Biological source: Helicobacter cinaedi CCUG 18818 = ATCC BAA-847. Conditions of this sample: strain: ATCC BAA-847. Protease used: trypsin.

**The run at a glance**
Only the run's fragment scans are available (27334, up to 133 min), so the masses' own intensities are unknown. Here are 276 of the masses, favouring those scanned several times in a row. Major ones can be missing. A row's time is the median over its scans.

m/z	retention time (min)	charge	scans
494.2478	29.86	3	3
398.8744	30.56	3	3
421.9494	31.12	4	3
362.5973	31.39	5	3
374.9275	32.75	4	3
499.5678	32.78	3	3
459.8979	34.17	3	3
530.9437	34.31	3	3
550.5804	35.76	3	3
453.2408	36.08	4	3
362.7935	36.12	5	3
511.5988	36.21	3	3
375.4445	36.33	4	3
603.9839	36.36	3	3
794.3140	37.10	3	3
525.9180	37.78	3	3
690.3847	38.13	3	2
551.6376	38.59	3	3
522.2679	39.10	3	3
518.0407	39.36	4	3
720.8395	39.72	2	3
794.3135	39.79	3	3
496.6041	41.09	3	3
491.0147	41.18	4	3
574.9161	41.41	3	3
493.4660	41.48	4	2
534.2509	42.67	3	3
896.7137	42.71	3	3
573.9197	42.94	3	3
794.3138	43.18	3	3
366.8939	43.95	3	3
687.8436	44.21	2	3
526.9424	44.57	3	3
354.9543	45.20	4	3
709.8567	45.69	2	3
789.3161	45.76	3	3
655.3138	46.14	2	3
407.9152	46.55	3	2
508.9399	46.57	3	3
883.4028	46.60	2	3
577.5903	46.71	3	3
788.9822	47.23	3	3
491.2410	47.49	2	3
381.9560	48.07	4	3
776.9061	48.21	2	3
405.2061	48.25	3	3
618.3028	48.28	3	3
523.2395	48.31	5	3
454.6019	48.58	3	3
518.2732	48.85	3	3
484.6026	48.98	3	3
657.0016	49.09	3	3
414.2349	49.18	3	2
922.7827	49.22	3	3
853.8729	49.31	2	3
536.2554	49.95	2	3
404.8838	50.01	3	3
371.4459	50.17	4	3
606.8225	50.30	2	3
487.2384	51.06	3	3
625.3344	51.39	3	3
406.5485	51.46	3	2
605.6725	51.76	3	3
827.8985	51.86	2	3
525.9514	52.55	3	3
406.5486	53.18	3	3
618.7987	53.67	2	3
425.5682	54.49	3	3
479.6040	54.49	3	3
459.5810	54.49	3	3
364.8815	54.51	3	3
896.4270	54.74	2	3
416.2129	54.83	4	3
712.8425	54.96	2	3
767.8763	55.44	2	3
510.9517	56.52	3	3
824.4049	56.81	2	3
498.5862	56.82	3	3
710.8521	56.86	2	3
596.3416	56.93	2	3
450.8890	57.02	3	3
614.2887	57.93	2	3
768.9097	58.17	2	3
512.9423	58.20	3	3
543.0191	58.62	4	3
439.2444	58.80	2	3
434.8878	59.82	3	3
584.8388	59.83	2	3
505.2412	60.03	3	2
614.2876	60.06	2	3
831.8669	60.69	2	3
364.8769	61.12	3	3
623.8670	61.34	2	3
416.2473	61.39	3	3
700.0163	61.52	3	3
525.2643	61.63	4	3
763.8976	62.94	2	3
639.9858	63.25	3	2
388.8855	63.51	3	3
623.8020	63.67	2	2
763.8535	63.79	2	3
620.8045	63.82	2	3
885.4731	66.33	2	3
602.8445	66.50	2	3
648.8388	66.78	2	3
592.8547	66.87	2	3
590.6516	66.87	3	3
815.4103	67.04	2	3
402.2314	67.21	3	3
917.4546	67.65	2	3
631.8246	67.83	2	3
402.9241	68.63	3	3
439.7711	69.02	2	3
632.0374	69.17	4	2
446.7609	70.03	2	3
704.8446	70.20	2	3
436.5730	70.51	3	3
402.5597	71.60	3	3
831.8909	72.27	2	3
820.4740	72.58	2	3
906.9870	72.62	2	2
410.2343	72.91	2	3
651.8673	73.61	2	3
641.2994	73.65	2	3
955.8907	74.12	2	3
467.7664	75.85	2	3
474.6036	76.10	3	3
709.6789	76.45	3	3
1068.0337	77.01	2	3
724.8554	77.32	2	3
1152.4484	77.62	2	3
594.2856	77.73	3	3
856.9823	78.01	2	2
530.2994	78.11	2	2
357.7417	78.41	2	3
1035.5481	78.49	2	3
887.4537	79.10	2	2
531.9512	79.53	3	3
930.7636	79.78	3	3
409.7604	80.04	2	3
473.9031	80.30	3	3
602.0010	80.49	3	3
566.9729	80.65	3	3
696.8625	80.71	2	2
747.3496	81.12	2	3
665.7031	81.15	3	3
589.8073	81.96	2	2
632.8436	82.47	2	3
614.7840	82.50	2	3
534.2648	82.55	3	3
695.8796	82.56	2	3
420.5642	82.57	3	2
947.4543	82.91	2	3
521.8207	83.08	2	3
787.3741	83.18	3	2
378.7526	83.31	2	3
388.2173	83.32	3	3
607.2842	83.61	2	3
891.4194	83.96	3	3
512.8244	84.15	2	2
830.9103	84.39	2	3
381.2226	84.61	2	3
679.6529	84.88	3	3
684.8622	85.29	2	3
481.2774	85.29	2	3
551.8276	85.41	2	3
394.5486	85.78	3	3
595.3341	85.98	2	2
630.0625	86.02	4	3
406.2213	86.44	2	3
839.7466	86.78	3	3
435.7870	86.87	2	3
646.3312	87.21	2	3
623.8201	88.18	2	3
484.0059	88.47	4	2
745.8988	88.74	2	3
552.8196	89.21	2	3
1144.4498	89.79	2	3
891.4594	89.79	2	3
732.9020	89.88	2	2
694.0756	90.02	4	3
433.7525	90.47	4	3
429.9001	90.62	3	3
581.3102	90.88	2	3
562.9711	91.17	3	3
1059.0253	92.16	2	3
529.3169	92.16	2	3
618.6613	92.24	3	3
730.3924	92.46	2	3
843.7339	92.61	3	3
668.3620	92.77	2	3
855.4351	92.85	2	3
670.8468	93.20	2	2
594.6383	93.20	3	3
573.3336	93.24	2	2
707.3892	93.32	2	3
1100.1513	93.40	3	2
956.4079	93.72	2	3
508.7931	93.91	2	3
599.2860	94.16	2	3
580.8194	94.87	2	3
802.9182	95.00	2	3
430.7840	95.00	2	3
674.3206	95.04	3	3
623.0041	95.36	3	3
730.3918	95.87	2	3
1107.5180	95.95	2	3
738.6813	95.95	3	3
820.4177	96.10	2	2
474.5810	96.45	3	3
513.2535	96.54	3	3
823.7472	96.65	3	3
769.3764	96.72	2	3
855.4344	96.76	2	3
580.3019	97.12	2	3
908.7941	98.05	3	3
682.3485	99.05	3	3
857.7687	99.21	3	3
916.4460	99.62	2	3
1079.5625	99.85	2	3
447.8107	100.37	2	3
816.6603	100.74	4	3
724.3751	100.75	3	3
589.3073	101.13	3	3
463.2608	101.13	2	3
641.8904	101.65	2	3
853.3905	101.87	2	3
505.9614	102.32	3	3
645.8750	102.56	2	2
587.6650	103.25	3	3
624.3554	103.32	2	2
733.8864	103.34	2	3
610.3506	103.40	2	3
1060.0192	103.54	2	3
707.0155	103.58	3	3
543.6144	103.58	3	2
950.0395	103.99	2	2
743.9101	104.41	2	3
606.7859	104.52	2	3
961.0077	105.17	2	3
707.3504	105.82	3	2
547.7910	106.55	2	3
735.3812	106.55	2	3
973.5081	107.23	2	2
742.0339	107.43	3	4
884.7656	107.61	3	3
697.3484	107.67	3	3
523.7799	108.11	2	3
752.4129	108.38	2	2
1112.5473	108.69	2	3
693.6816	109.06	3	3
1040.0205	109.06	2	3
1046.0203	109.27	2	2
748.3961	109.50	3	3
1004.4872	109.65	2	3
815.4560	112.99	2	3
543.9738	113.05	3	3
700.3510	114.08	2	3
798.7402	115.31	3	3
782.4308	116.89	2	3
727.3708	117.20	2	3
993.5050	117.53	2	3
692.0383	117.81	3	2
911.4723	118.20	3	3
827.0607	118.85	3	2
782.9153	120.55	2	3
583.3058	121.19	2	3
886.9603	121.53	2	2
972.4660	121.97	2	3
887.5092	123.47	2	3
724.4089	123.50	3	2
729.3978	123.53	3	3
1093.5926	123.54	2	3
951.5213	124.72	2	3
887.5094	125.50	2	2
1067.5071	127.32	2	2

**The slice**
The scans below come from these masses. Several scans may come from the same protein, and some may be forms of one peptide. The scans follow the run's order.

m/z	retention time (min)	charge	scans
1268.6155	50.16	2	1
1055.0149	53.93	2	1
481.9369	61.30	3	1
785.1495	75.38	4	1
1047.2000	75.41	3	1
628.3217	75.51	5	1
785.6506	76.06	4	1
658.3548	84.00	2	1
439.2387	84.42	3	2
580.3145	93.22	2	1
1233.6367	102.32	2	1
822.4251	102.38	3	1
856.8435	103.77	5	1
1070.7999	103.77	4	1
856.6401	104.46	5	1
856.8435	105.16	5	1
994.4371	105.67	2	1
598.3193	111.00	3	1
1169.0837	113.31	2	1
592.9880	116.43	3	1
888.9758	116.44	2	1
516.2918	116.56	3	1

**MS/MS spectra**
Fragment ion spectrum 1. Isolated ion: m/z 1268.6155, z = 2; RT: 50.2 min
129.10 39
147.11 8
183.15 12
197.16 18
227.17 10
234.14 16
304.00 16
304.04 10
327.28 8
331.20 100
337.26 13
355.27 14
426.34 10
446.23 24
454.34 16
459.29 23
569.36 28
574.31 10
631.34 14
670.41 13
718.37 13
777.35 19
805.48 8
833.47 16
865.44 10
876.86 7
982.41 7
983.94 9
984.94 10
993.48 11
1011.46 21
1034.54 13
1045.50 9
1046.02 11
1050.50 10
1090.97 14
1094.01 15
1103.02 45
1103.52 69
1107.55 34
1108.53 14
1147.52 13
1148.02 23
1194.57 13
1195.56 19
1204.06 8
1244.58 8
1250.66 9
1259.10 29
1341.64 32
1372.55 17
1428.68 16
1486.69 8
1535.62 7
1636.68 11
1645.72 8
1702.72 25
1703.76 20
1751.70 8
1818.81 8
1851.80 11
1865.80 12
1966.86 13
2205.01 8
Top hit: KIIVDTYGGSC[Carbamidomethyl]PHGGGAFSGKDPSK isolated at M+1 [99%]
From: S-adenosylmethionine synthase (metK, A0AAI8QG96)
Peak annotations: y1+ = 147.11 | y2+ = 234.14 | y3+ = 331.20 | y4+ = 446.23 | y5+ = 574.31 | y6+ = 631.34 | y7+ = 718.37 | y8+ = 865.44 | y10+ = 993.48 | y11+ = 1050.50 | y12+ = 1107.55 | y13+ = 1244.58 | y14+ = 1341.64 | y17+ = 1645.72 | y18+ = 1702.72 | y19+ = 1865.80 | y20+ = 1966.86 | y20++ = 983.94 | y22++ = 1090.97 | y23++ = 1147.52 | y24++ = 1204.06 | b3+ = 355.27 | b4+ = 454.34 | b5+ = 569.36 | b6+ = 670.41 | b7+ = 833.47 | b10+ = 1034.54 | b11+ = 1194.57 | b13+ = 1428.68 | b21++ = 1045.50 | b22+ = 2205.01 | b22++ = 1103.02 | y1-H2O+ = 129.10 | y24-NH3++ = 1195.56 | b3-H2O+ = 337.26 | b22-H2O++ = 1094.01 | a3+ = 327.28 | a4+ = 426.34 | a7+ = 805.48 | precursor-H2O++ = 1259.10 | internal-II = 227.17 | b22++ isotope = 1103.52 | y23++ isotope = 1148.02

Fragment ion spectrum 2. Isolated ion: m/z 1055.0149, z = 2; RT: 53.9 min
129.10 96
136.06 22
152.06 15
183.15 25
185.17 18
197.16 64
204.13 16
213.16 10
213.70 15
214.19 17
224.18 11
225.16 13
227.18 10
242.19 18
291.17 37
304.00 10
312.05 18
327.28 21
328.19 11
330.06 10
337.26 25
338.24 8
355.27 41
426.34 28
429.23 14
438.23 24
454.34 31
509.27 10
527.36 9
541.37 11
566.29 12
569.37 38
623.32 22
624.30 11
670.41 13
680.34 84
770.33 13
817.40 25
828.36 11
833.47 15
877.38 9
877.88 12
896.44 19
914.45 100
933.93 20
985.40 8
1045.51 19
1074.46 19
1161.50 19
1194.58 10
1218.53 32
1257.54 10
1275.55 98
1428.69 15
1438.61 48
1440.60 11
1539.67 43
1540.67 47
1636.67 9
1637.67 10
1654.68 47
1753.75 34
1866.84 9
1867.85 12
Top hit: KIIVDTYGGSC[Carbamidomethyl]PHGGGAFSGK isolated at M+1 [99%]
From: S-adenosylmethionine synthase (metK, A0AAI8QG96)
Peak annotations: y2+ = 204.13 | y3+ = 291.17 | y4+ = 438.23 | y5+ = 509.27 | y6+ = 566.29 | y7+ = 623.32 | y8+ = 680.34 | y9+ = 817.40 | y10+ = 914.45 | y11+ = 1074.46 | y12+ = 1161.50 | y13+ = 1218.53 | y14+ = 1275.55 | y15+ = 1438.61 | y16+ = 1539.67 | y16++ = 770.33 | y17+ = 1654.68 | y18+ = 1753.75 | y18++ = 877.38 | y19+ = 1866.84 | y19++ = 933.93 | b2+ = 242.19 | b3+ = 355.27 | b4+ = 454.34 | b5+ = 569.37 | b6+ = 670.41 | b7+ = 833.47 | b11+ = 1194.58 | b13+ = 1428.69 | y1-H2O+ = 129.10 | y10-H2O+ = 896.44 | y14-H2O+ = 1257.54 | y17-H2O+ = 1636.67 | y17-NH3+ = 1637.67 | b2-H2O+ = 224.18 | b2-NH3+ = 225.16 | b3-H2O+ = 337.26 | b3-NH3+ = 338.24 | a2+ = 214.19 | a3+ = 327.28 | a4+ = 426.34 | a5+ = 541.37 | precursor-H2O++ = 1045.51 | internal-IV-CO = 185.17 | internal-IV = 213.16 | internal-II = 227.18 | internal-IVD = 328.19 | internal-IVDT = 429.23 | y18++ isotope = 877.88 | y16+ isotope = 1540.67 | y19+ isotope = 1867.85

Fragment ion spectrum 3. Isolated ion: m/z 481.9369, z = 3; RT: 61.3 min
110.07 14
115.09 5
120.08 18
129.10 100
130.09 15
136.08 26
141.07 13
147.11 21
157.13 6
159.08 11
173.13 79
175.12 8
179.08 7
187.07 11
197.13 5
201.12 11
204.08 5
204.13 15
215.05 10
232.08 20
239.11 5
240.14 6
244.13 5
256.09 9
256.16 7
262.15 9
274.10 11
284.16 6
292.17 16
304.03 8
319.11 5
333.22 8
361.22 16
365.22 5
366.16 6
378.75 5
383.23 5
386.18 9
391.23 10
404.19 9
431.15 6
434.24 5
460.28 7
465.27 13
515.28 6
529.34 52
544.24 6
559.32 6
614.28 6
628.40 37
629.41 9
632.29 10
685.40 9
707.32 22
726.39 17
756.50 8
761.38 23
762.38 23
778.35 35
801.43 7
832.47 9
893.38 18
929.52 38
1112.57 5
Top hit: KDGTLPFLRPDGK [99%]
From: S-adenosylmethionine synthase (metK, A0AAI8QG96)
Peak annotations: y1+ = 147.11 | y2+ = 204.13 | y6+ = 685.40 | y7+ = 832.47 | y8+ = 929.52 | y8++ = 465.27 | b2+ = 244.13 | b5+ = 515.28 | y1-H2O+ = 129.10 | y1-NH3+ = 130.09 | Imm-F = 120.08

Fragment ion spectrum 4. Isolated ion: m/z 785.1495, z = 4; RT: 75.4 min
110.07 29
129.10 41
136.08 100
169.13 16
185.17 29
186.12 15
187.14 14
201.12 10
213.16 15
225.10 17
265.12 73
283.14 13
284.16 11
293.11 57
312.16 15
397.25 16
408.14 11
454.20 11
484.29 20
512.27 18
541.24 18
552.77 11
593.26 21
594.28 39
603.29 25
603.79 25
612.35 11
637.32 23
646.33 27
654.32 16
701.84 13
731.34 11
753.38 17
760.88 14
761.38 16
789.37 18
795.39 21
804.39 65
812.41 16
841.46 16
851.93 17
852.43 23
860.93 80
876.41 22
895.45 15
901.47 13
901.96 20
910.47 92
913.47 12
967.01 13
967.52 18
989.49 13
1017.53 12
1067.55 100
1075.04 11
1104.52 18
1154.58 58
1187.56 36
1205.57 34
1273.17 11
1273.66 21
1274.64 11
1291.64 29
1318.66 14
Top hit: YEDGKPVSIDTIVISTQHSPETQQSHLK [99%]
From: S-adenosylmethionine synthase (metK, A0AAI8QG96)
Peak annotations: y3+ = 397.25 | y4+ = 484.29 | y5+ = 612.35 | y7+ = 841.46 | y9+ = 1067.55 | y10+ = 1154.58 | y11+ = 1291.64 | y11++ = 646.33 | y13++ = 760.88 | y14++ = 804.39 | y15++ = 860.93 | y16++ = 910.47 | y17++ = 967.01 | y18++ = 1017.53 | y19++ = 1075.04 | y23++ = 1273.17 | b2+ = 293.11 | b3+ = 408.14 | b5+ = 593.26 | b7+ = 789.37 | b8+ = 876.41 | b9+ = 989.49 | b10+ = 1104.52 | b10++ = 552.77 | b11+ = 1205.57 | b11++ = 603.29 | b12+ = 1318.66 | y1-H2O+ = 129.10 | y11-H2O++ = 637.32 | y12-NH3++ = 701.84 | y14-H2O++ = 795.39 | y15-H2O++ = 851.93 | y15-NH3++ = 852.43 | y16-H2O++ = 901.47 | y16-NH3++ = 901.96 | b11-H2O+ = 1187.56 | b11-H2O++ = 594.28 | a2+ = 265.12 | a7+ = 761.38 | internal-IV-CO = 185.17 | internal-GK = 186.12 | internal-SI = 201.12 | internal-IV = 213.16 | internal-HS = 225.10 | internal-PVS = 284.16 | internal-STQH = 454.20 | internal-PVSID = 512.27 | Imm-H = 110.07 | Imm-Y = 136.08 | b11++ isotope = 603.79 | y17++ isotope = 967.52

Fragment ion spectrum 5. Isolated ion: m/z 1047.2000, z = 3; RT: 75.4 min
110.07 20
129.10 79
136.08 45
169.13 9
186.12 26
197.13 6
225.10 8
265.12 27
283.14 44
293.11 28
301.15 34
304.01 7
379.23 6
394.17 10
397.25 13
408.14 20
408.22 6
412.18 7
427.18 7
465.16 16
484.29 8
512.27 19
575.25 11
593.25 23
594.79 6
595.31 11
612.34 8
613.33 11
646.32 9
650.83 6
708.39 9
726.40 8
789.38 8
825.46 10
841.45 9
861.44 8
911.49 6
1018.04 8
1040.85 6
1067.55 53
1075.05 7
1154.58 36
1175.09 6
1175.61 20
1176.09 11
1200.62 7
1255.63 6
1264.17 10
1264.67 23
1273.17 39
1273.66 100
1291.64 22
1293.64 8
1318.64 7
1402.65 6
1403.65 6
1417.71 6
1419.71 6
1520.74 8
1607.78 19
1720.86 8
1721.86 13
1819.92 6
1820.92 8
Top hit: YEDGKPVSIDTIVISTQHSPETQQSHLK isolated at M+2 [99%]
From: S-adenosylmethionine synthase (metK, A0AAI8QG96)
Peak annotations: y3+ = 397.25 | y4+ = 484.29 | y5+ = 612.34 | y7+ = 841.45 | y9+ = 1067.55 | y10+ = 1154.58 | y11+ = 1291.64 | y11++ = 646.32 | y12+ = 1419.71 | y13+ = 1520.74 | y14+ = 1607.78 | y15+ = 1720.86 | y16+ = 1819.92 | y19++ = 1075.05 | y21++ = 1175.09 | y23++ = 1273.17 | b2+ = 293.11 | b3+ = 408.14 | b4+ = 465.16 | b5+ = 593.25 | b7+ = 789.38 | b12+ = 1318.64 | b13+ = 1417.71 | y1-H2O+ = 129.10 | y5-NH3+ = 595.31 | y12-NH3+ = 1402.65 | y23-H2O++ = 1264.17 | b5-H2O+ = 575.25 | b12-H2O++ = 650.83 | a2+ = 265.12 | precursor-NH3+++ = 1040.85 | internal-PV-CO = 169.13 | internal-GK = 186.12 | internal-PV = 197.13 | internal-HS = 225.10 | internal-DGK = 301.15 | internal-PVSID = 512.27 | Imm-H = 110.07 | Imm-Y = 136.08 | y23-H2O++ isotope = 1264.67 | y12-NH3+ isotope = 1403.65 | y15+ isotope = 1721.86 | y16+ isotope = 1820.92

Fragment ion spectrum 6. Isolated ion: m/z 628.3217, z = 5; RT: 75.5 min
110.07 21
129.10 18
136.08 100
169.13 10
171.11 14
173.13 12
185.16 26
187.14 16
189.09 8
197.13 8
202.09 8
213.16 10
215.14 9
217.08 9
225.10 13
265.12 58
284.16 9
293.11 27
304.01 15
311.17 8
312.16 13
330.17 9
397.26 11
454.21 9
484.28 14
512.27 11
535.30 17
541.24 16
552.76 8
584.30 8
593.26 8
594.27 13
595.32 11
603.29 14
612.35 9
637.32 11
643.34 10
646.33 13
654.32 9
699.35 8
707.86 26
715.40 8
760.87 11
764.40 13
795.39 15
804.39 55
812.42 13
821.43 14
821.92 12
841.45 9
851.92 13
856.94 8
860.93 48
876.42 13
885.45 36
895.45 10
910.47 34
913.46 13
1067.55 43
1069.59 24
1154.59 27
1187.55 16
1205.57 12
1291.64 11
Same neutral mass as scan 4, in a different charge state and at about the same time. Shared peaks include that scan's y9+, y10+, y11+, y11++, y13++, y14++, y15++ and y16++.
Top hit: YEDGKPVSIDTIVISTQHSPETQQSHLK [99%]
From: S-adenosylmethionine synthase (metK, A0AAI8QG96)
Peak annotations: y3+ = 397.26 | y4+ = 484.28 | y5+ = 612.35 | y7+ = 841.45 | y9+ = 1067.55 | y10+ = 1154.59 | y11+ = 1291.64 | y11++ = 646.33 | y13++ = 760.87 | y14++ = 804.39 | y15++ = 860.93 | y16++ = 910.47 | b2+ = 293.11 | b5+ = 593.26 | b8+ = 876.42 | b10++ = 552.76 | b11+ = 1205.57 | b11++ = 603.29 | y1-H2O+ = 129.10 | y5-NH3+ = 595.32 | y11-H2O++ = 637.32 | y14-H2O++ = 795.39 | y15-H2O++ = 851.92 | b11-H2O+ = 1187.55 | a2+ = 265.12 | internal-PV-CO = 169.13 | internal-IV-CO = 185.16 | internal-TI-CO = 187.14 | internal-ST = 189.09 | internal-PV = 197.13 | internal-IV = 213.16 | internal-TI = 215.14 | internal-DT = 217.08 | internal-HS = 225.10 | internal-PVS = 284.16 | internal-IDT-H2O = 312.16 | internal-IDT = 330.17 | internal-STQH = 454.21 | internal-PVSID = 512.27 | Imm-H = 110.07 | Imm-Y = 136.08

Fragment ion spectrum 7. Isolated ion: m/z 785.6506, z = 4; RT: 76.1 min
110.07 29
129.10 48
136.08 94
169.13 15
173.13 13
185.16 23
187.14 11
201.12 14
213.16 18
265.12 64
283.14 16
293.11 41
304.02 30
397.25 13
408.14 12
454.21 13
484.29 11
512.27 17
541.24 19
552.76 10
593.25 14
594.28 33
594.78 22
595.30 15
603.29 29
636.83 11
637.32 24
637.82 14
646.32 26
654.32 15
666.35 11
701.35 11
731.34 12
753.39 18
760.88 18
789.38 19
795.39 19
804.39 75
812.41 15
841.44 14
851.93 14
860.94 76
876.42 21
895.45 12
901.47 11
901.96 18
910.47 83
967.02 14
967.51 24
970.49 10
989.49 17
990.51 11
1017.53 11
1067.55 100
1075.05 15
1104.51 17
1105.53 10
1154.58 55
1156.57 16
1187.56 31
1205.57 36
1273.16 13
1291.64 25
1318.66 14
Top hit: YEDGKPVSIDTIVISTQHSPETQQSHLK isolated at M+2 [99%]
From: S-adenosylmethionine synthase (metK, A0AAI8QG96)
Peak annotations: y3+ = 397.25 | y4+ = 484.29 | y7+ = 841.44 | y8+ = 970.49 | y9+ = 1067.55 | y10+ = 1154.58 | y11+ = 1291.64 | y11++ = 646.32 | y13++ = 760.88 | y14++ = 804.39 | y15++ = 860.94 | y16++ = 910.47 | y17++ = 967.02 | y18++ = 1017.53 | y19++ = 1075.05 | y23++ = 1273.16 | b2+ = 293.11 | b3+ = 408.14 | b5+ = 593.25 | b7+ = 789.38 | b8+ = 876.42 | b9+ = 989.49 | b10+ = 1104.51 | b10++ = 552.76 | b11+ = 1205.57 | b11++ = 603.29 | b12+ = 1318.66 | y1-H2O+ = 129.10 | y11-H2O++ = 637.32 | y11-NH3++ = 637.82 | y12-H2O++ = 701.35 | y14-H2O++ = 795.39 | y15-H2O++ = 851.93 | y16-H2O++ = 901.47 | y16-NH3++ = 901.96 | b11-H2O+ = 1187.56 | b11-H2O++ = 594.28 | b11-NH3++ = 594.78 | a2+ = 265.12 | internal-SI-CO = 173.13 | internal-IV-CO = 185.16 | internal-SI = 201.12 | internal-IV = 213.16 | internal-STQH = 454.21 | internal-PVSID = 512.27 | Imm-H = 110.07 | Imm-Y = 136.08 | y17++ isotope = 967.51

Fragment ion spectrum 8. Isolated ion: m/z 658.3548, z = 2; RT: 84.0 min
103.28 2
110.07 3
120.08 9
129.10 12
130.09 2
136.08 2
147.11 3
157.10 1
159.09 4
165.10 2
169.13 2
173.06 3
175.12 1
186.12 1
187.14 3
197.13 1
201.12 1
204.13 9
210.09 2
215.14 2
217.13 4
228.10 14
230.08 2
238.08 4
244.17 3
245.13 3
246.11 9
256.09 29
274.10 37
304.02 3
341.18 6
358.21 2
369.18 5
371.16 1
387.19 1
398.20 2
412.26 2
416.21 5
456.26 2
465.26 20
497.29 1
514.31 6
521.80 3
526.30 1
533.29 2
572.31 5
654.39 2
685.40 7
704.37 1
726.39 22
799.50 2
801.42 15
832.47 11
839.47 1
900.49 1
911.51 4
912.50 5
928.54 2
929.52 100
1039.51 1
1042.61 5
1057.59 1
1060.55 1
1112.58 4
Against scan 3, the neutral mass is about 128.09 Da lighter. Recurring here: that scan's y1+, y2+, y6+, y7+, y8+ and y8++. Shifted by that mass: scan 3's b5+ to 387.19 (b4+ here).
Top hit: DGTLPFLRPDGK [99%]
From: S-adenosylmethionine synthase (metK, A0AAI8QG96)
Peak annotations: y1+ = 147.11 | y2+ = 204.13 | y4+ = 416.21 | y5+ = 572.31 | y6+ = 685.40 | y7+ = 832.47 | y8+ = 929.52 | y8++ = 465.26 | y9+ = 1042.61 | y9++ = 521.80 | b2+ = 173.06 | b3+ = 274.10 | b4+ = 387.19 | b8+ = 900.49 | b10+ = 1112.58 | y1-H2O+ = 129.10 | y1-NH3+ = 130.09 | y2-H2O+ = 186.12 | y4-H2O+ = 398.20 | y8-H2O+ = 911.51 | y8-H2O++ = 456.26 | b3-H2O+ = 256.09 | b4-H2O+ = 369.18 | a3+ = 246.11 | internal-TL-CO = 187.14 | internal-TL-H2O = 197.13 | internal-TL = 215.14 | internal-PF-CO = 217.13 | internal-PF = 245.13 | internal-LPF = 358.21 | internal-PFLR = 514.31 | internal-PFLRPD = 726.39 | Imm-F = 120.08

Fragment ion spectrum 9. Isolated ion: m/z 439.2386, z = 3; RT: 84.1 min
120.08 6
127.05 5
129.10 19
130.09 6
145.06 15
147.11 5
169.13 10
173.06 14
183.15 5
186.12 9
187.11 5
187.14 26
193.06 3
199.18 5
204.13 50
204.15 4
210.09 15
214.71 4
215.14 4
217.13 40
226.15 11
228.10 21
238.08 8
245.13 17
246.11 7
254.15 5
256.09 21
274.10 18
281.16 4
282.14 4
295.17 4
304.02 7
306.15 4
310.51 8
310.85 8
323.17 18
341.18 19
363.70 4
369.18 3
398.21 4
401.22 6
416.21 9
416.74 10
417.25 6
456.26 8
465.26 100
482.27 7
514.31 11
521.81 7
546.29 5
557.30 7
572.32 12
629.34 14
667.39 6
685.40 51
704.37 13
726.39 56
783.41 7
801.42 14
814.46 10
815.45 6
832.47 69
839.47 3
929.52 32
Same neutral mass as scan 8, in a different charge state and at about the same time. Shared peaks include that scan's y2+, y4+, y5+, y6+, y7+, y8+, y8++ and y9++.
Top hit: DGTLPFLRPDGK [99%]
From: S-adenosylmethionine synthase (metK, A0AAI8QG96)
Peak annotations: y1+ = 147.11 | y2+ = 204.13 | y4+ = 416.21 | y5+ = 572.32 | y6+ = 685.40 | y7+ = 832.47 | y7++ = 416.74 | y8+ = 929.52 | y8++ = 465.26 | y9++ = 521.81 | b2+ = 173.06 | b3+ = 274.10 | y1-H2O+ = 129.10 | y1-NH3+ = 130.09 | y2-H2O+ = 186.12 | y2-NH3+ = 187.11 | y4-H2O+ = 398.21 | y6-H2O+ = 667.39 | y7-H2O+ = 814.46 | y8-H2O++ = 456.26 | b3-H2O+ = 256.09 | a2+ = 145.06 | a3+ = 246.11 | internal-TL-CO = 187.14 | internal-TL = 215.14 | internal-PF-CO = 217.13 | internal-PF = 245.13 | internal-LRPD = 482.27 | internal-PFLR = 514.31 | internal-PFLRPD = 726.39 | Imm-F = 120.08

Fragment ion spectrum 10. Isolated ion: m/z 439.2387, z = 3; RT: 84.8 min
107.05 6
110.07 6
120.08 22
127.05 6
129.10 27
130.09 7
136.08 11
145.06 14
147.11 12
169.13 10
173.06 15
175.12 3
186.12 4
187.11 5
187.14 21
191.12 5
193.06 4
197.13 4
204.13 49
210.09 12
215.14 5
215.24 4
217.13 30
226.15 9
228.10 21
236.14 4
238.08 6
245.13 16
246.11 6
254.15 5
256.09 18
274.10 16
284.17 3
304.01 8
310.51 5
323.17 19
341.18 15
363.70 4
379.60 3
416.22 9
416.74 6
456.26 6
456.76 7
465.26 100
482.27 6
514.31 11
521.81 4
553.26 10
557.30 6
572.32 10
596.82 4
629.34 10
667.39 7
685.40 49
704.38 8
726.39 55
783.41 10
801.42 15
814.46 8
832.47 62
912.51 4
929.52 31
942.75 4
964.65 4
The same precursor as scan 9. Shared peaks include scan 9's y4+, y5+, y6+, y7+, y7++, y8+, y8++ and y9++.
Top hit: DGTLPFLRPDGK [99%]
From: S-adenosylmethionine synthase (metK, A0AAI8QG96)
Peak annotations: y1+ = 147.11 | y2+ = 204.13 | y4+ = 416.22 | y5+ = 572.32 | y6+ = 685.40 | y7+ = 832.47 | y7++ = 416.74 | y8+ = 929.52 | y8++ = 465.26 | y9++ = 521.81 | b2+ = 173.06 | b3+ = 274.10 | y1-H2O+ = 129.10 | y1-NH3+ = 130.09 | y2-H2O+ = 186.12 | y2-NH3+ = 187.11 | y6-H2O+ = 667.39 | y7-H2O+ = 814.46 | y8-H2O++ = 456.26 | y8-NH3++ = 456.76 | b3-H2O+ = 256.09 | a2+ = 145.06 | a3+ = 246.11 | internal-TL-CO = 187.14 | internal-TL-H2O = 197.13 | internal-TL = 215.14 | internal-PF-CO = 217.13 | internal-PF = 245.13 | internal-LRPD = 482.27 | internal-PFLR = 514.31 | internal-PFLRPD = 726.39 | Imm-F = 120.08

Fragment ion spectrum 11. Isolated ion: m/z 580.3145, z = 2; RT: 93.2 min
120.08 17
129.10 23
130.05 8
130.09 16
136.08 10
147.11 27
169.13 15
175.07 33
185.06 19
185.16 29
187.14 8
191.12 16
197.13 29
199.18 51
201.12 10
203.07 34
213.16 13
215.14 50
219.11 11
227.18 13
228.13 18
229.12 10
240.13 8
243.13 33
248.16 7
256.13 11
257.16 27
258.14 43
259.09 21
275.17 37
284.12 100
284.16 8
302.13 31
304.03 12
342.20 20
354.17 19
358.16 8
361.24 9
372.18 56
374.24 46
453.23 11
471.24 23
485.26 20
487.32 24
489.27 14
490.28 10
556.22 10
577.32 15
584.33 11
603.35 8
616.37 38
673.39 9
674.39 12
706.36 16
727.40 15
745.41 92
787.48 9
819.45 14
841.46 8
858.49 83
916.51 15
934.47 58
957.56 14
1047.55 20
Top hit: DSVIEEIVQK [99%]
From: S-adenosylmethionine synthase (metK, A0AAI8QG96)
Peak annotations: y1+ = 147.11 | y2+ = 275.17 | y3+ = 374.24 | y4+ = 487.32 | y5+ = 616.37 | y6+ = 745.41 | y7+ = 858.49 | y8+ = 957.56 | b2+ = 203.07 | b3+ = 302.13 | y1-H2O+ = 129.10 | y1-NH3+ = 130.09 | y2-H2O+ = 257.16 | y2-NH3+ = 258.14 | y6-H2O+ = 727.40 | y7-NH3+ = 841.46 | b2-H2O+ = 185.06 | b3-H2O+ = 284.12 | a2+ = 175.07 | internal-VI-CO = 185.16 | internal-VI = 213.16 | internal-VQ = 228.13 | internal-EE = 259.09 | internal-VIE = 342.20 | internal-VIEE = 471.24
Further peaks fit a co-eluting peptide: EIELALGDGIK (2+, m/z 579.32): b2+ = 243.13 | b3+ = 372.18 | b4+ = 485.26 | y5+ = 489.27 | y7+ = 673.39

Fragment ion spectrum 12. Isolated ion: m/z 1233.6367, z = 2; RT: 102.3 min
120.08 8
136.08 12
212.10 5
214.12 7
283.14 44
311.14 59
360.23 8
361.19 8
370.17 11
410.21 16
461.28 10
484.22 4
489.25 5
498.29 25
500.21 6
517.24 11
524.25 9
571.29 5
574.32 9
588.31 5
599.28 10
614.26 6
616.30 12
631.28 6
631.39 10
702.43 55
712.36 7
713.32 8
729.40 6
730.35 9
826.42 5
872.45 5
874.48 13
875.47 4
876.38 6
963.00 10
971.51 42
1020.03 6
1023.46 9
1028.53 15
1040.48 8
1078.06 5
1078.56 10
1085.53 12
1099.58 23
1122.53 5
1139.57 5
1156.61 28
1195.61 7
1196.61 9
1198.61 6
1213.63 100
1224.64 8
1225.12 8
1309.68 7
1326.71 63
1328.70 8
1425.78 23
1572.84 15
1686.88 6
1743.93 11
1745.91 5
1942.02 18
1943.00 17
Top hit: YFVNPTGNFVIGGPQGDAGLTGRK isolated at M+1 [99%]
From: S-adenosylmethionine synthase (metK, A0AAI8QG96)
Peak annotations: y3+ = 360.23 | y4+ = 461.28 | y6+ = 631.39 | y7+ = 702.43 | y9+ = 874.48 | y11+ = 1099.58 | y12+ = 1156.61 | y13+ = 1213.63 | y14+ = 1326.71 | y15+ = 1425.78 | y16+ = 1572.84 | y17+ = 1686.88 | y18+ = 1743.93 | y18++ = 872.45 | y20+ = 1942.02 | y20++ = 971.51 | y21++ = 1028.53 | y22++ = 1078.06 | b2+ = 311.14 | b3+ = 410.21 | b4+ = 524.25 | b9+ = 1040.48 | y13-H2O+ = 1195.61 | y13-NH3+ = 1196.61 | y20-NH3++ = 963.00 | y21-NH3++ = 1020.03 | b8-NH3+ = 876.38 | b9-NH3+ = 1023.46 | b10-NH3+ = 1122.53 | a2+ = 283.14 | internal-NP = 212.10 | internal-VN = 214.12 | internal-FVN = 361.19 | internal-NPTG = 370.17 | internal-PTGNF = 517.24 | internal-PTGNFV = 616.30 | Imm-F = 120.08 | Imm-Y = 136.08 | y22++ isotope = 1078.56

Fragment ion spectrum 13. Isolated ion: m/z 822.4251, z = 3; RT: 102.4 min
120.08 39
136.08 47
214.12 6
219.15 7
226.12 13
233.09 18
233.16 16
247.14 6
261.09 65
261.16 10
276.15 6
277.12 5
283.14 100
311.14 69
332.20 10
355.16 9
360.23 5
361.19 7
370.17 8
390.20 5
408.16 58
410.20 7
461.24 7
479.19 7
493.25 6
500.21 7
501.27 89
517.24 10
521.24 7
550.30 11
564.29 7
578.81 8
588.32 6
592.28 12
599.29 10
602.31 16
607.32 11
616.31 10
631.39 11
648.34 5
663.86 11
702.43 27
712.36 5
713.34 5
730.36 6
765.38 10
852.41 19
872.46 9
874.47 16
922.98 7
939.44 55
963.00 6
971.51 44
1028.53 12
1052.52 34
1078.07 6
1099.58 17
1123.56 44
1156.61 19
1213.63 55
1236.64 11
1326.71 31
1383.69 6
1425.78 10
Top hit: YFVNPTGNFVIGGPQGDAGLTGRK [99%]
From: S-adenosylmethionine synthase (metK, A0AAI8QG96)
Peak annotations: y3+ = 360.23 | y6+ = 631.39 | y7+ = 702.43 | y9+ = 874.47 | y11+ = 1099.58 | y11++ = 550.30 | y12+ = 1156.61 | y12++ = 578.81 | y13+ = 1213.63 | y13++ = 607.32 | y14+ = 1326.71 | y14++ = 663.86 | y15+ = 1425.78 | y18++ = 872.46 | y19++ = 922.98 | y20++ = 971.51 | y21++ = 1028.53 | y22++ = 1078.07 | b2+ = 311.14 | b3+ = 410.20 | y10-NH3++ = 493.25 | y20-NH3++ = 963.00 | a2+ = 283.14 | internal-VN = 214.12 | internal-FV-CO = 219.15 | internal-PQ = 226.12 | internal-FV = 247.14 | internal-FVN = 361.19 | internal-NPTG = 370.17 | internal-PTGNF = 517.24 | internal-PTGNFV = 616.31 | Imm-F = 120.08 | Imm-Y = 136.08

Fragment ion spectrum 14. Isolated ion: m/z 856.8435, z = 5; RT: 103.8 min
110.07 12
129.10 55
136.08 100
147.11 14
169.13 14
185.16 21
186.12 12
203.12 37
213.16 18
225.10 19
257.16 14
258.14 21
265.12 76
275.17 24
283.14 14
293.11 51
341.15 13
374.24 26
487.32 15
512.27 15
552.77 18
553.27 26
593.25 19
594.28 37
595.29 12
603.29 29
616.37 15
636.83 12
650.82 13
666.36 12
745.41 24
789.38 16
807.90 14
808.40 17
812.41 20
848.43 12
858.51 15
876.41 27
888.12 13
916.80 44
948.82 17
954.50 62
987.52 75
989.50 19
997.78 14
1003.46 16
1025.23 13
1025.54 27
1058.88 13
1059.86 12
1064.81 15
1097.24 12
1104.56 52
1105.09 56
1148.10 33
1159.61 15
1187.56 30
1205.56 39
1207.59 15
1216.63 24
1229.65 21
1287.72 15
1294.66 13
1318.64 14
Top hit: YEDGKPVSIDTIVISTQHSPETQQSHLKDSVIEEIVQK isolated at M+2 [98%]
From: S-adenosylmethionine synthase (metK, A0AAI8QG96)
Peak annotations: y1+ = 147.11 | y2+ = 275.17 | y3+ = 374.24 | y4+ = 487.32 | y5+ = 616.37 | y6+ = 745.41 | y7+ = 858.51 | y10+ = 1159.61 | y11+ = 1287.72 | y19++ = 1104.56 | y20++ = 1148.10 | y21++ = 1216.63 | y24+++ = 916.80 | y25+++ = 954.50 | y26+++ = 987.52 | y28+++ = 1058.88 | y29+++ = 1097.24 | b2+ = 293.11 | b5+ = 593.25 | b7+ = 789.38 | b8+ = 876.41 | b9+ = 989.50 | b10++ = 552.77 | b11+ = 1205.56 | b11++ = 603.29 | b12+ = 1318.64 | y1-H2O+ = 129.10 | y2-H2O+ = 257.16 | y2-NH3+ = 258.14 | b11-H2O+ = 1187.56 | b11-H2O++ = 594.28 | b12-H2O++ = 650.82 | a2+ = 265.12 | internal-IV-CO = 185.16 | internal-GK = 186.12 | internal-IV = 213.16 | internal-HS = 225.10 | internal-PVSID = 512.27 | Imm-H = 110.07 | Imm-Y = 136.08 | b10++ isotope = 553.27

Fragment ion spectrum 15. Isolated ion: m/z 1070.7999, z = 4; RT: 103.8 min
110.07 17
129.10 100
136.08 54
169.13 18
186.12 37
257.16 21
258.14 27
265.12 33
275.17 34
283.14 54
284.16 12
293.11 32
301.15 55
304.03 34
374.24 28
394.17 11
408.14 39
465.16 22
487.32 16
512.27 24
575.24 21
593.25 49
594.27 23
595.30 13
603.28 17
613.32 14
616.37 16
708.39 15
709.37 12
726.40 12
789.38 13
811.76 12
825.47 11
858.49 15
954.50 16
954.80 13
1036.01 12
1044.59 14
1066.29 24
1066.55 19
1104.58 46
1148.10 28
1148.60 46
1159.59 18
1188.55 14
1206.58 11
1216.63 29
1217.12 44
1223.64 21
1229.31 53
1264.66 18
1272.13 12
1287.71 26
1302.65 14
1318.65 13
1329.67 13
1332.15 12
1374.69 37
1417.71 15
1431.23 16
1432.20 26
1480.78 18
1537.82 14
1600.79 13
Top hit: YEDGKPVSIDTIVISTQHSPETQQSHLKDSVIEEIVQK isolated at M+2 [99%]
From: S-adenosylmethionine synthase (metK, A0AAI8QG96)
Peak annotations: y2+ = 275.17 | y3+ = 374.24 | y4+ = 487.32 | y5+ = 616.37 | y7+ = 858.49 | y9+ = 1044.59 | y11+ = 1287.71 | y19++ = 1104.58 | y20++ = 1148.10 | y21++ = 1216.63 | y24++ = 1374.69 | y25++ = 1431.23 | y25+++ = 954.50 | y26++ = 1480.78 | y33+++ = 1229.31 | b2+ = 293.11 | b3+ = 408.14 | b4+ = 465.16 | b5+ = 593.25 | b7+ = 789.38 | b11++ = 603.28 | b12+ = 1318.65 | b13+ = 1417.71 | b13++ = 709.37 | b19++ = 1036.01 | y1-H2O+ = 129.10 | y2-H2O+ = 257.16 | y2-NH3+ = 258.14 | y22-NH3++ = 1272.13 | b5-H2O+ = 575.24 | b11-NH3+ = 1188.55 | b15-NH3+ = 1600.79 | a2+ = 265.12 | internal-GK = 186.12 | internal-PVS = 284.16 | internal-DGK = 301.15 | internal-PVSID = 512.27 | internal-PVSIDT = 613.32 | Imm-H = 110.07 | Imm-Y = 136.08 | y20++ isotope = 1148.60

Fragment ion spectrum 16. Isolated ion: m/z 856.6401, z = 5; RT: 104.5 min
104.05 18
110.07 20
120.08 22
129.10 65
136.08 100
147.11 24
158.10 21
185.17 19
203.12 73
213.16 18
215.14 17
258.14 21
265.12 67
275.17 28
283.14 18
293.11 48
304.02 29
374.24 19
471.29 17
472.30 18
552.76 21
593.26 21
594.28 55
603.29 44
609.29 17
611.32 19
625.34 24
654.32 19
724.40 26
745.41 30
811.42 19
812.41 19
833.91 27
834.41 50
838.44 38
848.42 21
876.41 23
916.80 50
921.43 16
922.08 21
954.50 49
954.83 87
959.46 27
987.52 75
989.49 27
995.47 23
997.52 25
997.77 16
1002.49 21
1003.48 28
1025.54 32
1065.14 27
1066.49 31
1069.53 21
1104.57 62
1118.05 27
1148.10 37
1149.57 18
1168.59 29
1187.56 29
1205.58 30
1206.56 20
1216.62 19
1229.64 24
Top hit: YEDGKPVSIDTIVISTQHSPETQQSHLKDSVIEEIVQK isolated at M+1 [70%]; alternatively YEDGKPVSIDTIVISTQ[Deamidated]HSPETQQSHLKDSVIEEIVQK [20%]
Either deamidation, or the instrument picked a heavier isotope.
From: S-adenosylmethionine synthase (metK, A0AAI8QG96)
Peak annotations, assuming the first: y1+ = 147.11 | y2+ = 275.17 | y3+ = 374.24 | y6+ = 745.41 | y19++ = 1104.57 | y20++ = 1148.10 | y21++ = 1216.62 | y21+++ = 811.42 | y24+++ = 916.80 | y25+++ = 954.50 | y26+++ = 987.52 | b2+ = 293.11 | b5+ = 593.26 | b8+ = 876.41 | b9+ = 989.49 | b10++ = 552.76 | b11+ = 1205.58 | b11++ = 603.29 | y1-H2O+ = 129.10 | y2-NH3+ = 258.14 | b11-H2O+ = 1187.56 | b11-H2O++ = 594.28 | a2+ = 265.12 | a8+ = 848.42 | internal-IV-CO = 185.17 | internal-IV = 213.16 | internal-TI = 215.14 | Imm-H = 110.07 | Imm-Y = 136.08

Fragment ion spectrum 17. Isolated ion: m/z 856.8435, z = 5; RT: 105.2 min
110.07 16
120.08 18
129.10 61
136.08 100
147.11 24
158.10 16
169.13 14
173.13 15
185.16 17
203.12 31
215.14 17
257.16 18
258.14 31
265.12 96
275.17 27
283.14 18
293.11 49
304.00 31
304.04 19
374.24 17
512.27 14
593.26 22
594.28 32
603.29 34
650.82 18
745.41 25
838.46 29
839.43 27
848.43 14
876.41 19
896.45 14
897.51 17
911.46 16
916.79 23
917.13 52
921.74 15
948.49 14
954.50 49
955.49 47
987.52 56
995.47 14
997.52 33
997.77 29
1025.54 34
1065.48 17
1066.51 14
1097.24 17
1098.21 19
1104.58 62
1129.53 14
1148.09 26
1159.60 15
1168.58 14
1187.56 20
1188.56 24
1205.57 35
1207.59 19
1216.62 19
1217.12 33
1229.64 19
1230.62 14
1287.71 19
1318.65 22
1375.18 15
Top hit: YEDGKPVSIDTIVISTQHSPETQQSHLKDSVIEEIVQK isolated at M+2 [90%]
From: S-adenosylmethionine synthase (metK, A0AAI8QG96)
Peak annotations: y1+ = 147.11 | y2+ = 275.17 | y3+ = 374.24 | y6+ = 745.41 | y10+ = 1159.60 | y11+ = 1287.71 | y19++ = 1104.58 | y20++ = 1148.09 | y21++ = 1216.62 | y24+++ = 916.79 | y25+++ = 954.50 | y26+++ = 987.52 | y29+++ = 1097.24 | b2+ = 293.11 | b5+ = 593.26 | b8+ = 876.41 | b11+ = 1205.57 | b11++ = 603.29 | b12+ = 1318.65 | y1-H2O+ = 129.10 | y2-H2O+ = 257.16 | y2-NH3+ = 258.14 | b11-H2O+ = 1187.56 | b11-NH3+ = 1188.56 | b11-H2O++ = 594.28 | b12-H2O++ = 650.82 | a2+ = 265.12 | internal-TI = 215.14 | internal-PVSID = 512.27 | Imm-H = 110.07 | Imm-Y = 136.08 | y24+++ isotope = 917.13 | y21++ isotope = 1217.12

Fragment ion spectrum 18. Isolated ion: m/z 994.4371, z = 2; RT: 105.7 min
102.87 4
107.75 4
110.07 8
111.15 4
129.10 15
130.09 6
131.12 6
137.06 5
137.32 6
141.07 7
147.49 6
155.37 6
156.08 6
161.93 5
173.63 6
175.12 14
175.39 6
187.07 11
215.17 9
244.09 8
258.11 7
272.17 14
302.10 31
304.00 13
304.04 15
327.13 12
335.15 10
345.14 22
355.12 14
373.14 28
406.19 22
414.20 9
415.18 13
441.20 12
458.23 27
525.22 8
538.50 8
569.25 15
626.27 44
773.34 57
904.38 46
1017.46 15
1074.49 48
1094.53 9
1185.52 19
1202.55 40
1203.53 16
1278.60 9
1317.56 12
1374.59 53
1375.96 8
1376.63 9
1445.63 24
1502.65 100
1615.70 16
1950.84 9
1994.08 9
Top hit: ADGEIGAGDQGLMFGYAC[Carbamidomethyl]R [99%]
From: S-adenosylmethionine synthase (metK, A0AAI8QG96)
Peak annotations: y1+ = 175.12 | y2+ = 335.15 | y3+ = 406.19 | y4+ = 569.25 | y5+ = 626.27 | y6+ = 773.34 | y7+ = 904.38 | y8+ = 1017.46 | y9+ = 1074.49 | y10+ = 1202.55 | y11+ = 1317.56 | y12+ = 1374.59 | y13+ = 1445.63 | y14+ = 1502.65 | b2+ = 187.07 | b3+ = 244.09 | b4+ = 373.14 | y10-NH3+ = 1185.52 | b4-H2O+ = 355.12 | b6-H2O+ = 525.22 | a4+ = 345.14 | internal-DGE = 302.10 | internal-DQGL = 414.20 | internal-DGEI = 415.18

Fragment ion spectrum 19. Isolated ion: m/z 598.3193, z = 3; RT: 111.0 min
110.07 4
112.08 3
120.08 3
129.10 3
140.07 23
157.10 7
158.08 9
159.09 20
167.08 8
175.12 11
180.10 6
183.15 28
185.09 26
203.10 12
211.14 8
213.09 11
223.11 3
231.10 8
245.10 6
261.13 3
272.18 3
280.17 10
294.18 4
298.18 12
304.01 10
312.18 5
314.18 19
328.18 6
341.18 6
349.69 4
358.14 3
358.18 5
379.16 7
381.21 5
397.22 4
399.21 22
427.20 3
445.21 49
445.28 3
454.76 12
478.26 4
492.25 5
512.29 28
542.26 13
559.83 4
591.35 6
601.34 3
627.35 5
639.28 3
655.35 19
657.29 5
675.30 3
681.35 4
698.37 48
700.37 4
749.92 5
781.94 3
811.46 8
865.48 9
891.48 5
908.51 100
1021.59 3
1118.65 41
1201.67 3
Top hit: ETPSLM[Oxidation]PLPIWLSHR [99%]
From: S-adenosylmethionine synthase (metK, A0AAI8QG96)
Peak annotations: y1+ = 175.12 | y2+ = 312.18 | y3+ = 399.21 | y4+ = 512.29 | y5+ = 698.37 | y5++ = 349.69 | y6+ = 811.46 | y7+ = 908.51 | y7++ = 454.76 | y8+ = 1021.59 | y9+ = 1118.65 | y9++ = 559.83 | b2+ = 231.10 | b6+ = 675.30 | y5-NH3+ = 681.35 | y5-NH3++ = 341.18 | y7-NH3+ = 891.48 | b2-H2O+ = 213.09 | b6-H2O+ = 657.29 | a2+ = 203.10 | internal-PS-CO = 157.10 | internal-PS-H2O = 167.08 | internal-PL-CO = 183.15 | internal-PS = 185.09 | internal-PL = 211.14 | internal-M[Oxidation]P = 245.10 | internal-LM[Oxidation] = 261.13 | internal-PSL-H2O = 280.17 | internal-PSL = 298.18 | internal-LM[Oxidation]P = 358.18 | internal-PIW = 397.22 | internal-PSLM[Oxidation] = 445.21 | internal-PSLM[Oxidation]P = 542.26 | internal-PSLM[Oxidation]PL = 655.35 | Imm-H = 110.07 | Imm-W = 159.09

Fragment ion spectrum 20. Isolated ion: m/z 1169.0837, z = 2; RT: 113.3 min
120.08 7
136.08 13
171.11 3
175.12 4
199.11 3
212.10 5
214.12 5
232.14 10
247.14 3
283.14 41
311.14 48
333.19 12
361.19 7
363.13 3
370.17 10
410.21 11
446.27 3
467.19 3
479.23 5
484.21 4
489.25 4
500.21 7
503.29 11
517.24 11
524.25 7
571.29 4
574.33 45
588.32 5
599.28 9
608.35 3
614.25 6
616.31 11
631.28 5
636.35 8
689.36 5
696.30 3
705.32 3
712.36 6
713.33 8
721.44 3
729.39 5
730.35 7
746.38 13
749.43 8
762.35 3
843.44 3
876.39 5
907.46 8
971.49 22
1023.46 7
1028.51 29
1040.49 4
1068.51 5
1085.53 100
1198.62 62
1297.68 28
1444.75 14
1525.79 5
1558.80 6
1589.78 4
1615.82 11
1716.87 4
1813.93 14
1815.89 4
Relative to scan 13, this peptide measures about 128.10 Da lighter. The peaks in common include that scan's b2+ and b3+. Shifted by that mass: that scan's y3+ to 232.14 (y2+ here), y6+ to 503.29 (y5+ here), y7+ to 574.33 (y6+ here), y9+ to 746.38 (y8+ here), y11+ to 971.49 (y10+ here).
Top hit: YFVNPTGNFVIGGPQGDAGLTGR [99%]
From: S-adenosylmethionine synthase (metK, A0AAI8QG96)
Peak annotations: y1+ = 175.12 | y2+ = 232.14 | y3+ = 333.19 | y4+ = 446.27 | y5+ = 503.29 | y6+ = 574.33 | y7+ = 689.36 | y8+ = 746.38 | y10+ = 971.49 | y11+ = 1028.51 | y12+ = 1085.53 | y13+ = 1198.62 | y14+ = 1297.68 | y15+ = 1444.75 | y16+ = 1558.80 | y17+ = 1615.82 | y18+ = 1716.87 | y19+ = 1813.93 | y19++ = 907.46 | b2+ = 311.14 | b3+ = 410.21 | b4+ = 524.25 | b9+ = 1040.49 | y12-NH3+ = 1068.51 | b6-NH3+ = 705.32 | b7-NH3+ = 762.35 | b8-NH3+ = 876.39 | b9-NH3+ = 1023.46 | a2+ = 283.14 | internal-IG = 171.11 | internal-PT = 199.11 | internal-NP = 212.10 | internal-VN = 214.12 | internal-FV = 247.14 | internal-FVN = 361.19 | internal-NPTG = 370.17 | internal-PTGNF = 517.24 | internal-PTGNFV = 616.31 | Imm-F = 120.08 | Imm-Y = 136.08

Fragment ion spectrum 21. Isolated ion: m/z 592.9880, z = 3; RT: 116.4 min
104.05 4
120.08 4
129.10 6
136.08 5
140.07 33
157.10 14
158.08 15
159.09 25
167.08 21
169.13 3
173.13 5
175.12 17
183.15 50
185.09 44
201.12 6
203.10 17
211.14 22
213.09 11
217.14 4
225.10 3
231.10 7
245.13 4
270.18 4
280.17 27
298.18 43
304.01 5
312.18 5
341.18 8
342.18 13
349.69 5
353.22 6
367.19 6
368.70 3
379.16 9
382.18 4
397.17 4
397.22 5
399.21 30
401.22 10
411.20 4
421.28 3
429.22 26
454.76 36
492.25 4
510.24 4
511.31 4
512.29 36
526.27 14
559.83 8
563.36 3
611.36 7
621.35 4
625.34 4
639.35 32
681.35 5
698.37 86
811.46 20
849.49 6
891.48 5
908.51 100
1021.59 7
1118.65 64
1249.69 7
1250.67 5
Compared with scan 19, the neutral mass is about 15.99 Da lighter. Recurring here: scan 19's y5+, y5++, y6+, y7+, y7++, y8+, y9+ and y9++.
Top hit: ETPSLMPLPIWLSHR [99%]
From: S-adenosylmethionine synthase (metK, A0AAI8QG96)
Peak annotations: y1+ = 175.12 | y2+ = 312.18 | y3+ = 399.21 | y4+ = 512.29 | y5+ = 698.37 | y5++ = 349.69 | y6+ = 811.46 | y7+ = 908.51 | y7++ = 454.76 | y8+ = 1021.59 | y9+ = 1118.65 | y9++ = 559.83 | y10+ = 1249.69 | y10++ = 625.34 | b2+ = 231.10 | y3-NH3+ = 382.18 | y5-NH3+ = 681.35 | y5-NH3++ = 341.18 | y6-H2O++ = 397.22 | y7-NH3+ = 891.48 | b2-H2O+ = 213.09 | b4-H2O+ = 397.17 | a2+ = 203.10 | internal-PS-CO = 157.10 | internal-PS-H2O = 167.08 | internal-SL-CO = 173.13 | internal-PL-CO = 183.15 | internal-PS = 185.09 | internal-SL = 201.12 | internal-PL = 211.14 | internal-LM-CO = 217.14 | internal-SH = 225.10 | internal-LM = 245.13 | internal-PSL-H2O = 280.17 | internal-PSL = 298.18 | internal-LMP = 342.18 | internal-PLPI = 421.28 | internal-PSLM = 429.22 | internal-PSLMP = 526.27 | internal-PSLMPL = 639.35 | Imm-M = 104.05 | Imm-W = 159.09

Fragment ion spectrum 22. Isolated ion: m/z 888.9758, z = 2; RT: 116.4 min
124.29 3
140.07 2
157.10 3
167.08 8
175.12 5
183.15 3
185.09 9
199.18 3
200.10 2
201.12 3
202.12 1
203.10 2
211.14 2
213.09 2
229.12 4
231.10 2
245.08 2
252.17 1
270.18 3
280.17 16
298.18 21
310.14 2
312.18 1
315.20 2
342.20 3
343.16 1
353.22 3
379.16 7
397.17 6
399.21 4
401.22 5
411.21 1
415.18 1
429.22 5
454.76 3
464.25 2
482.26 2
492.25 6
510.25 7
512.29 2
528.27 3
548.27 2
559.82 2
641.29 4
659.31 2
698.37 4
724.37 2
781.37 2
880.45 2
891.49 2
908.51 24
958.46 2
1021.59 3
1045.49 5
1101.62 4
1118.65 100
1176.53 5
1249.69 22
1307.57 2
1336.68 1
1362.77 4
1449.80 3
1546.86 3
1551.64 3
The same neutral mass as scan 21, at another charge and at about the same time. Recurring here: scan 21's y4+, y5+, y7+, y7++, y8+, y9+, y9++ and y10+.
Top hit: ETPSLMPLPIWLSHR [99%]
From: S-adenosylmethionine synthase (metK, A0AAI8QG96)
Peak annotations: y1+ = 175.12 | y2+ = 312.18 | y3+ = 399.21 | y4+ = 512.29 | y5+ = 698.37 | y7+ = 908.51 | y7++ = 454.76 | y8+ = 1021.59 | y9+ = 1118.65 | y9++ = 559.82 | y10+ = 1249.69 | y11+ = 1362.77 | y12+ = 1449.80 | y13+ = 1546.86 | b2+ = 231.10 | b4+ = 415.18 | b5+ = 528.27 | b6+ = 659.31 | y7-NH3+ = 891.49 | y9-NH3+ = 1101.62 | b2-H2O+ = 213.09 | b3-H2O+ = 310.14 | b4-H2O+ = 397.17 | b5-H2O+ = 510.25 | b6-H2O+ = 641.29 | a2+ = 203.10 | internal-PS-CO = 157.10 | internal-PS-H2O = 167.08 | internal-PL-CO = 183.15 | internal-PS = 185.09 | internal-SL = 201.12 | internal-PL = 211.14 | internal-PSL-H2O = 280.17 | internal-PSL = 298.18 | internal-PSLM = 429.22

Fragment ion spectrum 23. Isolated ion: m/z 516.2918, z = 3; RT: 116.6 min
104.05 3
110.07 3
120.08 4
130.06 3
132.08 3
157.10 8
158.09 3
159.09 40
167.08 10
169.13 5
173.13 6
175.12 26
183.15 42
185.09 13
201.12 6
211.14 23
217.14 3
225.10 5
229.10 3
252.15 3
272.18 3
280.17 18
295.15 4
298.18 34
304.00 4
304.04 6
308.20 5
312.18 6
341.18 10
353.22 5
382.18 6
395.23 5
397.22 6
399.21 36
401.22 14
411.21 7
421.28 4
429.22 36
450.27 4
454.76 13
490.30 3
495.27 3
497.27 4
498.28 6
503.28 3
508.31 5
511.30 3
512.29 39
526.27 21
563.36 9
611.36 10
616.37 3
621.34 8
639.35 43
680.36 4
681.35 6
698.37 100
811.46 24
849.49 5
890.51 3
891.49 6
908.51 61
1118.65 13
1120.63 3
Compared with scan 22, the neutral mass is about 230.08 Da lighter. Recurring here: that scan's y1+, y2+, y3+, y4+, y5+, y7+, y7++ and y9+. Shifted by that mass: that scan's b4+ to 185.09 (b2+ here), b6+ to 429.22 (b4+ here).
Top hit: PSLMPLPIWLSHR [99%]
From: S-adenosylmethionine synthase (metK, A0AAI8QG96)
Peak annotations: y1+ = 175.12 | y2+ = 312.18 | y3+ = 399.21 | y4+ = 512.29 | y5+ = 698.37 | y6+ = 811.46 | y7+ = 908.51 | y7++ = 454.76 | y8++ = 511.30 | y9+ = 1118.65 | b2+ = 185.09 | b3+ = 298.18 | b4+ = 429.22 | b5+ = 526.27 | b6+ = 639.35 | b8+ = 849.49 | y1-NH3+ = 158.09 | y2-NH3+ = 295.15 | y3-NH3+ = 382.18 | y4-NH3+ = 495.27 | y5-H2O+ = 680.36 | y5-NH3+ = 681.35 | y5-NH3++ = 341.18 | y6-H2O++ = 397.22 | y7-H2O+ = 890.51 | y7-NH3+ = 891.49 | b2-H2O+ = 167.08 | b3-H2O+ = 280.17 | b4-H2O+ = 411.21 | b6-H2O+ = 621.34 | a2+ = 157.10 | a4+ = 401.22 | a5+ = 498.28 | a6+ = 611.36 | internal-SL-CO = 173.13 | internal-PL-CO = 183.15 | internal-SL = 201.12 | internal-PL = 211.14 | internal-SH = 225.10 | internal-MP = 229.10 | internal-PLP = 308.20 | internal-PLPI = 421.28 | Imm-M = 104.05 | Imm-H = 110.07 | Imm-W = 159.09

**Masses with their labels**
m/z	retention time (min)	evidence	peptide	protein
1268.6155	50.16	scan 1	KIIVDTYGGSC[Carbamidomethyl]PHGGGAFSGKDPSK isolated at M+1	metK
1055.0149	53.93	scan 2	KIIVDTYGGSC[Carbamidomethyl]PHGGGAFSGK isolated at M+1	metK
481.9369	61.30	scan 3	KDGTLPFLRPDGK	metK
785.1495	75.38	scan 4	YEDGKPVSIDTIVISTQHSPETQQSHLK	metK
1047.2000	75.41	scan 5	YEDGKPVSIDTIVISTQHSPETQQSHLK isolated at M+2	metK
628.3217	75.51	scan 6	YEDGKPVSIDTIVISTQHSPETQQSHLK	metK
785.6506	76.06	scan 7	YEDGKPVSIDTIVISTQHSPETQQSHLK isolated at M+2	metK
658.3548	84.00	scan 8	DGTLPFLRPDGK	metK
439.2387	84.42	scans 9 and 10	DGTLPFLRPDGK	metK
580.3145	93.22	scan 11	DSVIEEIVQK	metK
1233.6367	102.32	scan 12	YFVNPTGNFVIGGPQGDAGLTGRK isolated at M+1	metK
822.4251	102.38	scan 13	YFVNPTGNFVIGGPQGDAGLTGRK	metK
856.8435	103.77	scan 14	YEDGKPVSIDTIVISTQHSPETQQSHLKDSVIEEIVQK isolated at M+2	metK
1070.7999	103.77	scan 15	YEDGKPVSIDTIVISTQHSPETQQSHLKDSVIEEIVQK isolated at M+2	metK
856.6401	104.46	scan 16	YEDGKPVSIDTIVISTQHSPETQQSHLKDSVIEEIVQK isolated at M+1 (uncertain)	metK
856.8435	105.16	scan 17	YEDGKPVSIDTIVISTQHSPETQQSHLKDSVIEEIVQK isolated at M+2	metK
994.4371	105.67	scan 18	ADGEIGAGDQGLMFGYAC[Carbamidomethyl]R	metK
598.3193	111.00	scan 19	ETPSLM[Oxidation]PLPIWLSHR	metK
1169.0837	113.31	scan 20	YFVNPTGNFVIGGPQGDAGLTGR	metK
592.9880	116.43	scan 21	ETPSLMPLPIWLSHR	metK
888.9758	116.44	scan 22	ETPSLMPLPIWLSHR	metK
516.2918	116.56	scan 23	PSLMPLPIWLSHR	metK

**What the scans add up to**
- Scans 1, 2, 3, 4, 5, 6, 7, 8, 9, 10, 11, 12, 13, 14, 15, 16, 17, 18, 19, 20, 21, 22 and 23: 12 peptides of S-adenosylmethionine synthase (metK, A0AAI8QG96). These scans cover residues 111-144, 154-166, 173-210 and 223-270 of its 386 residues.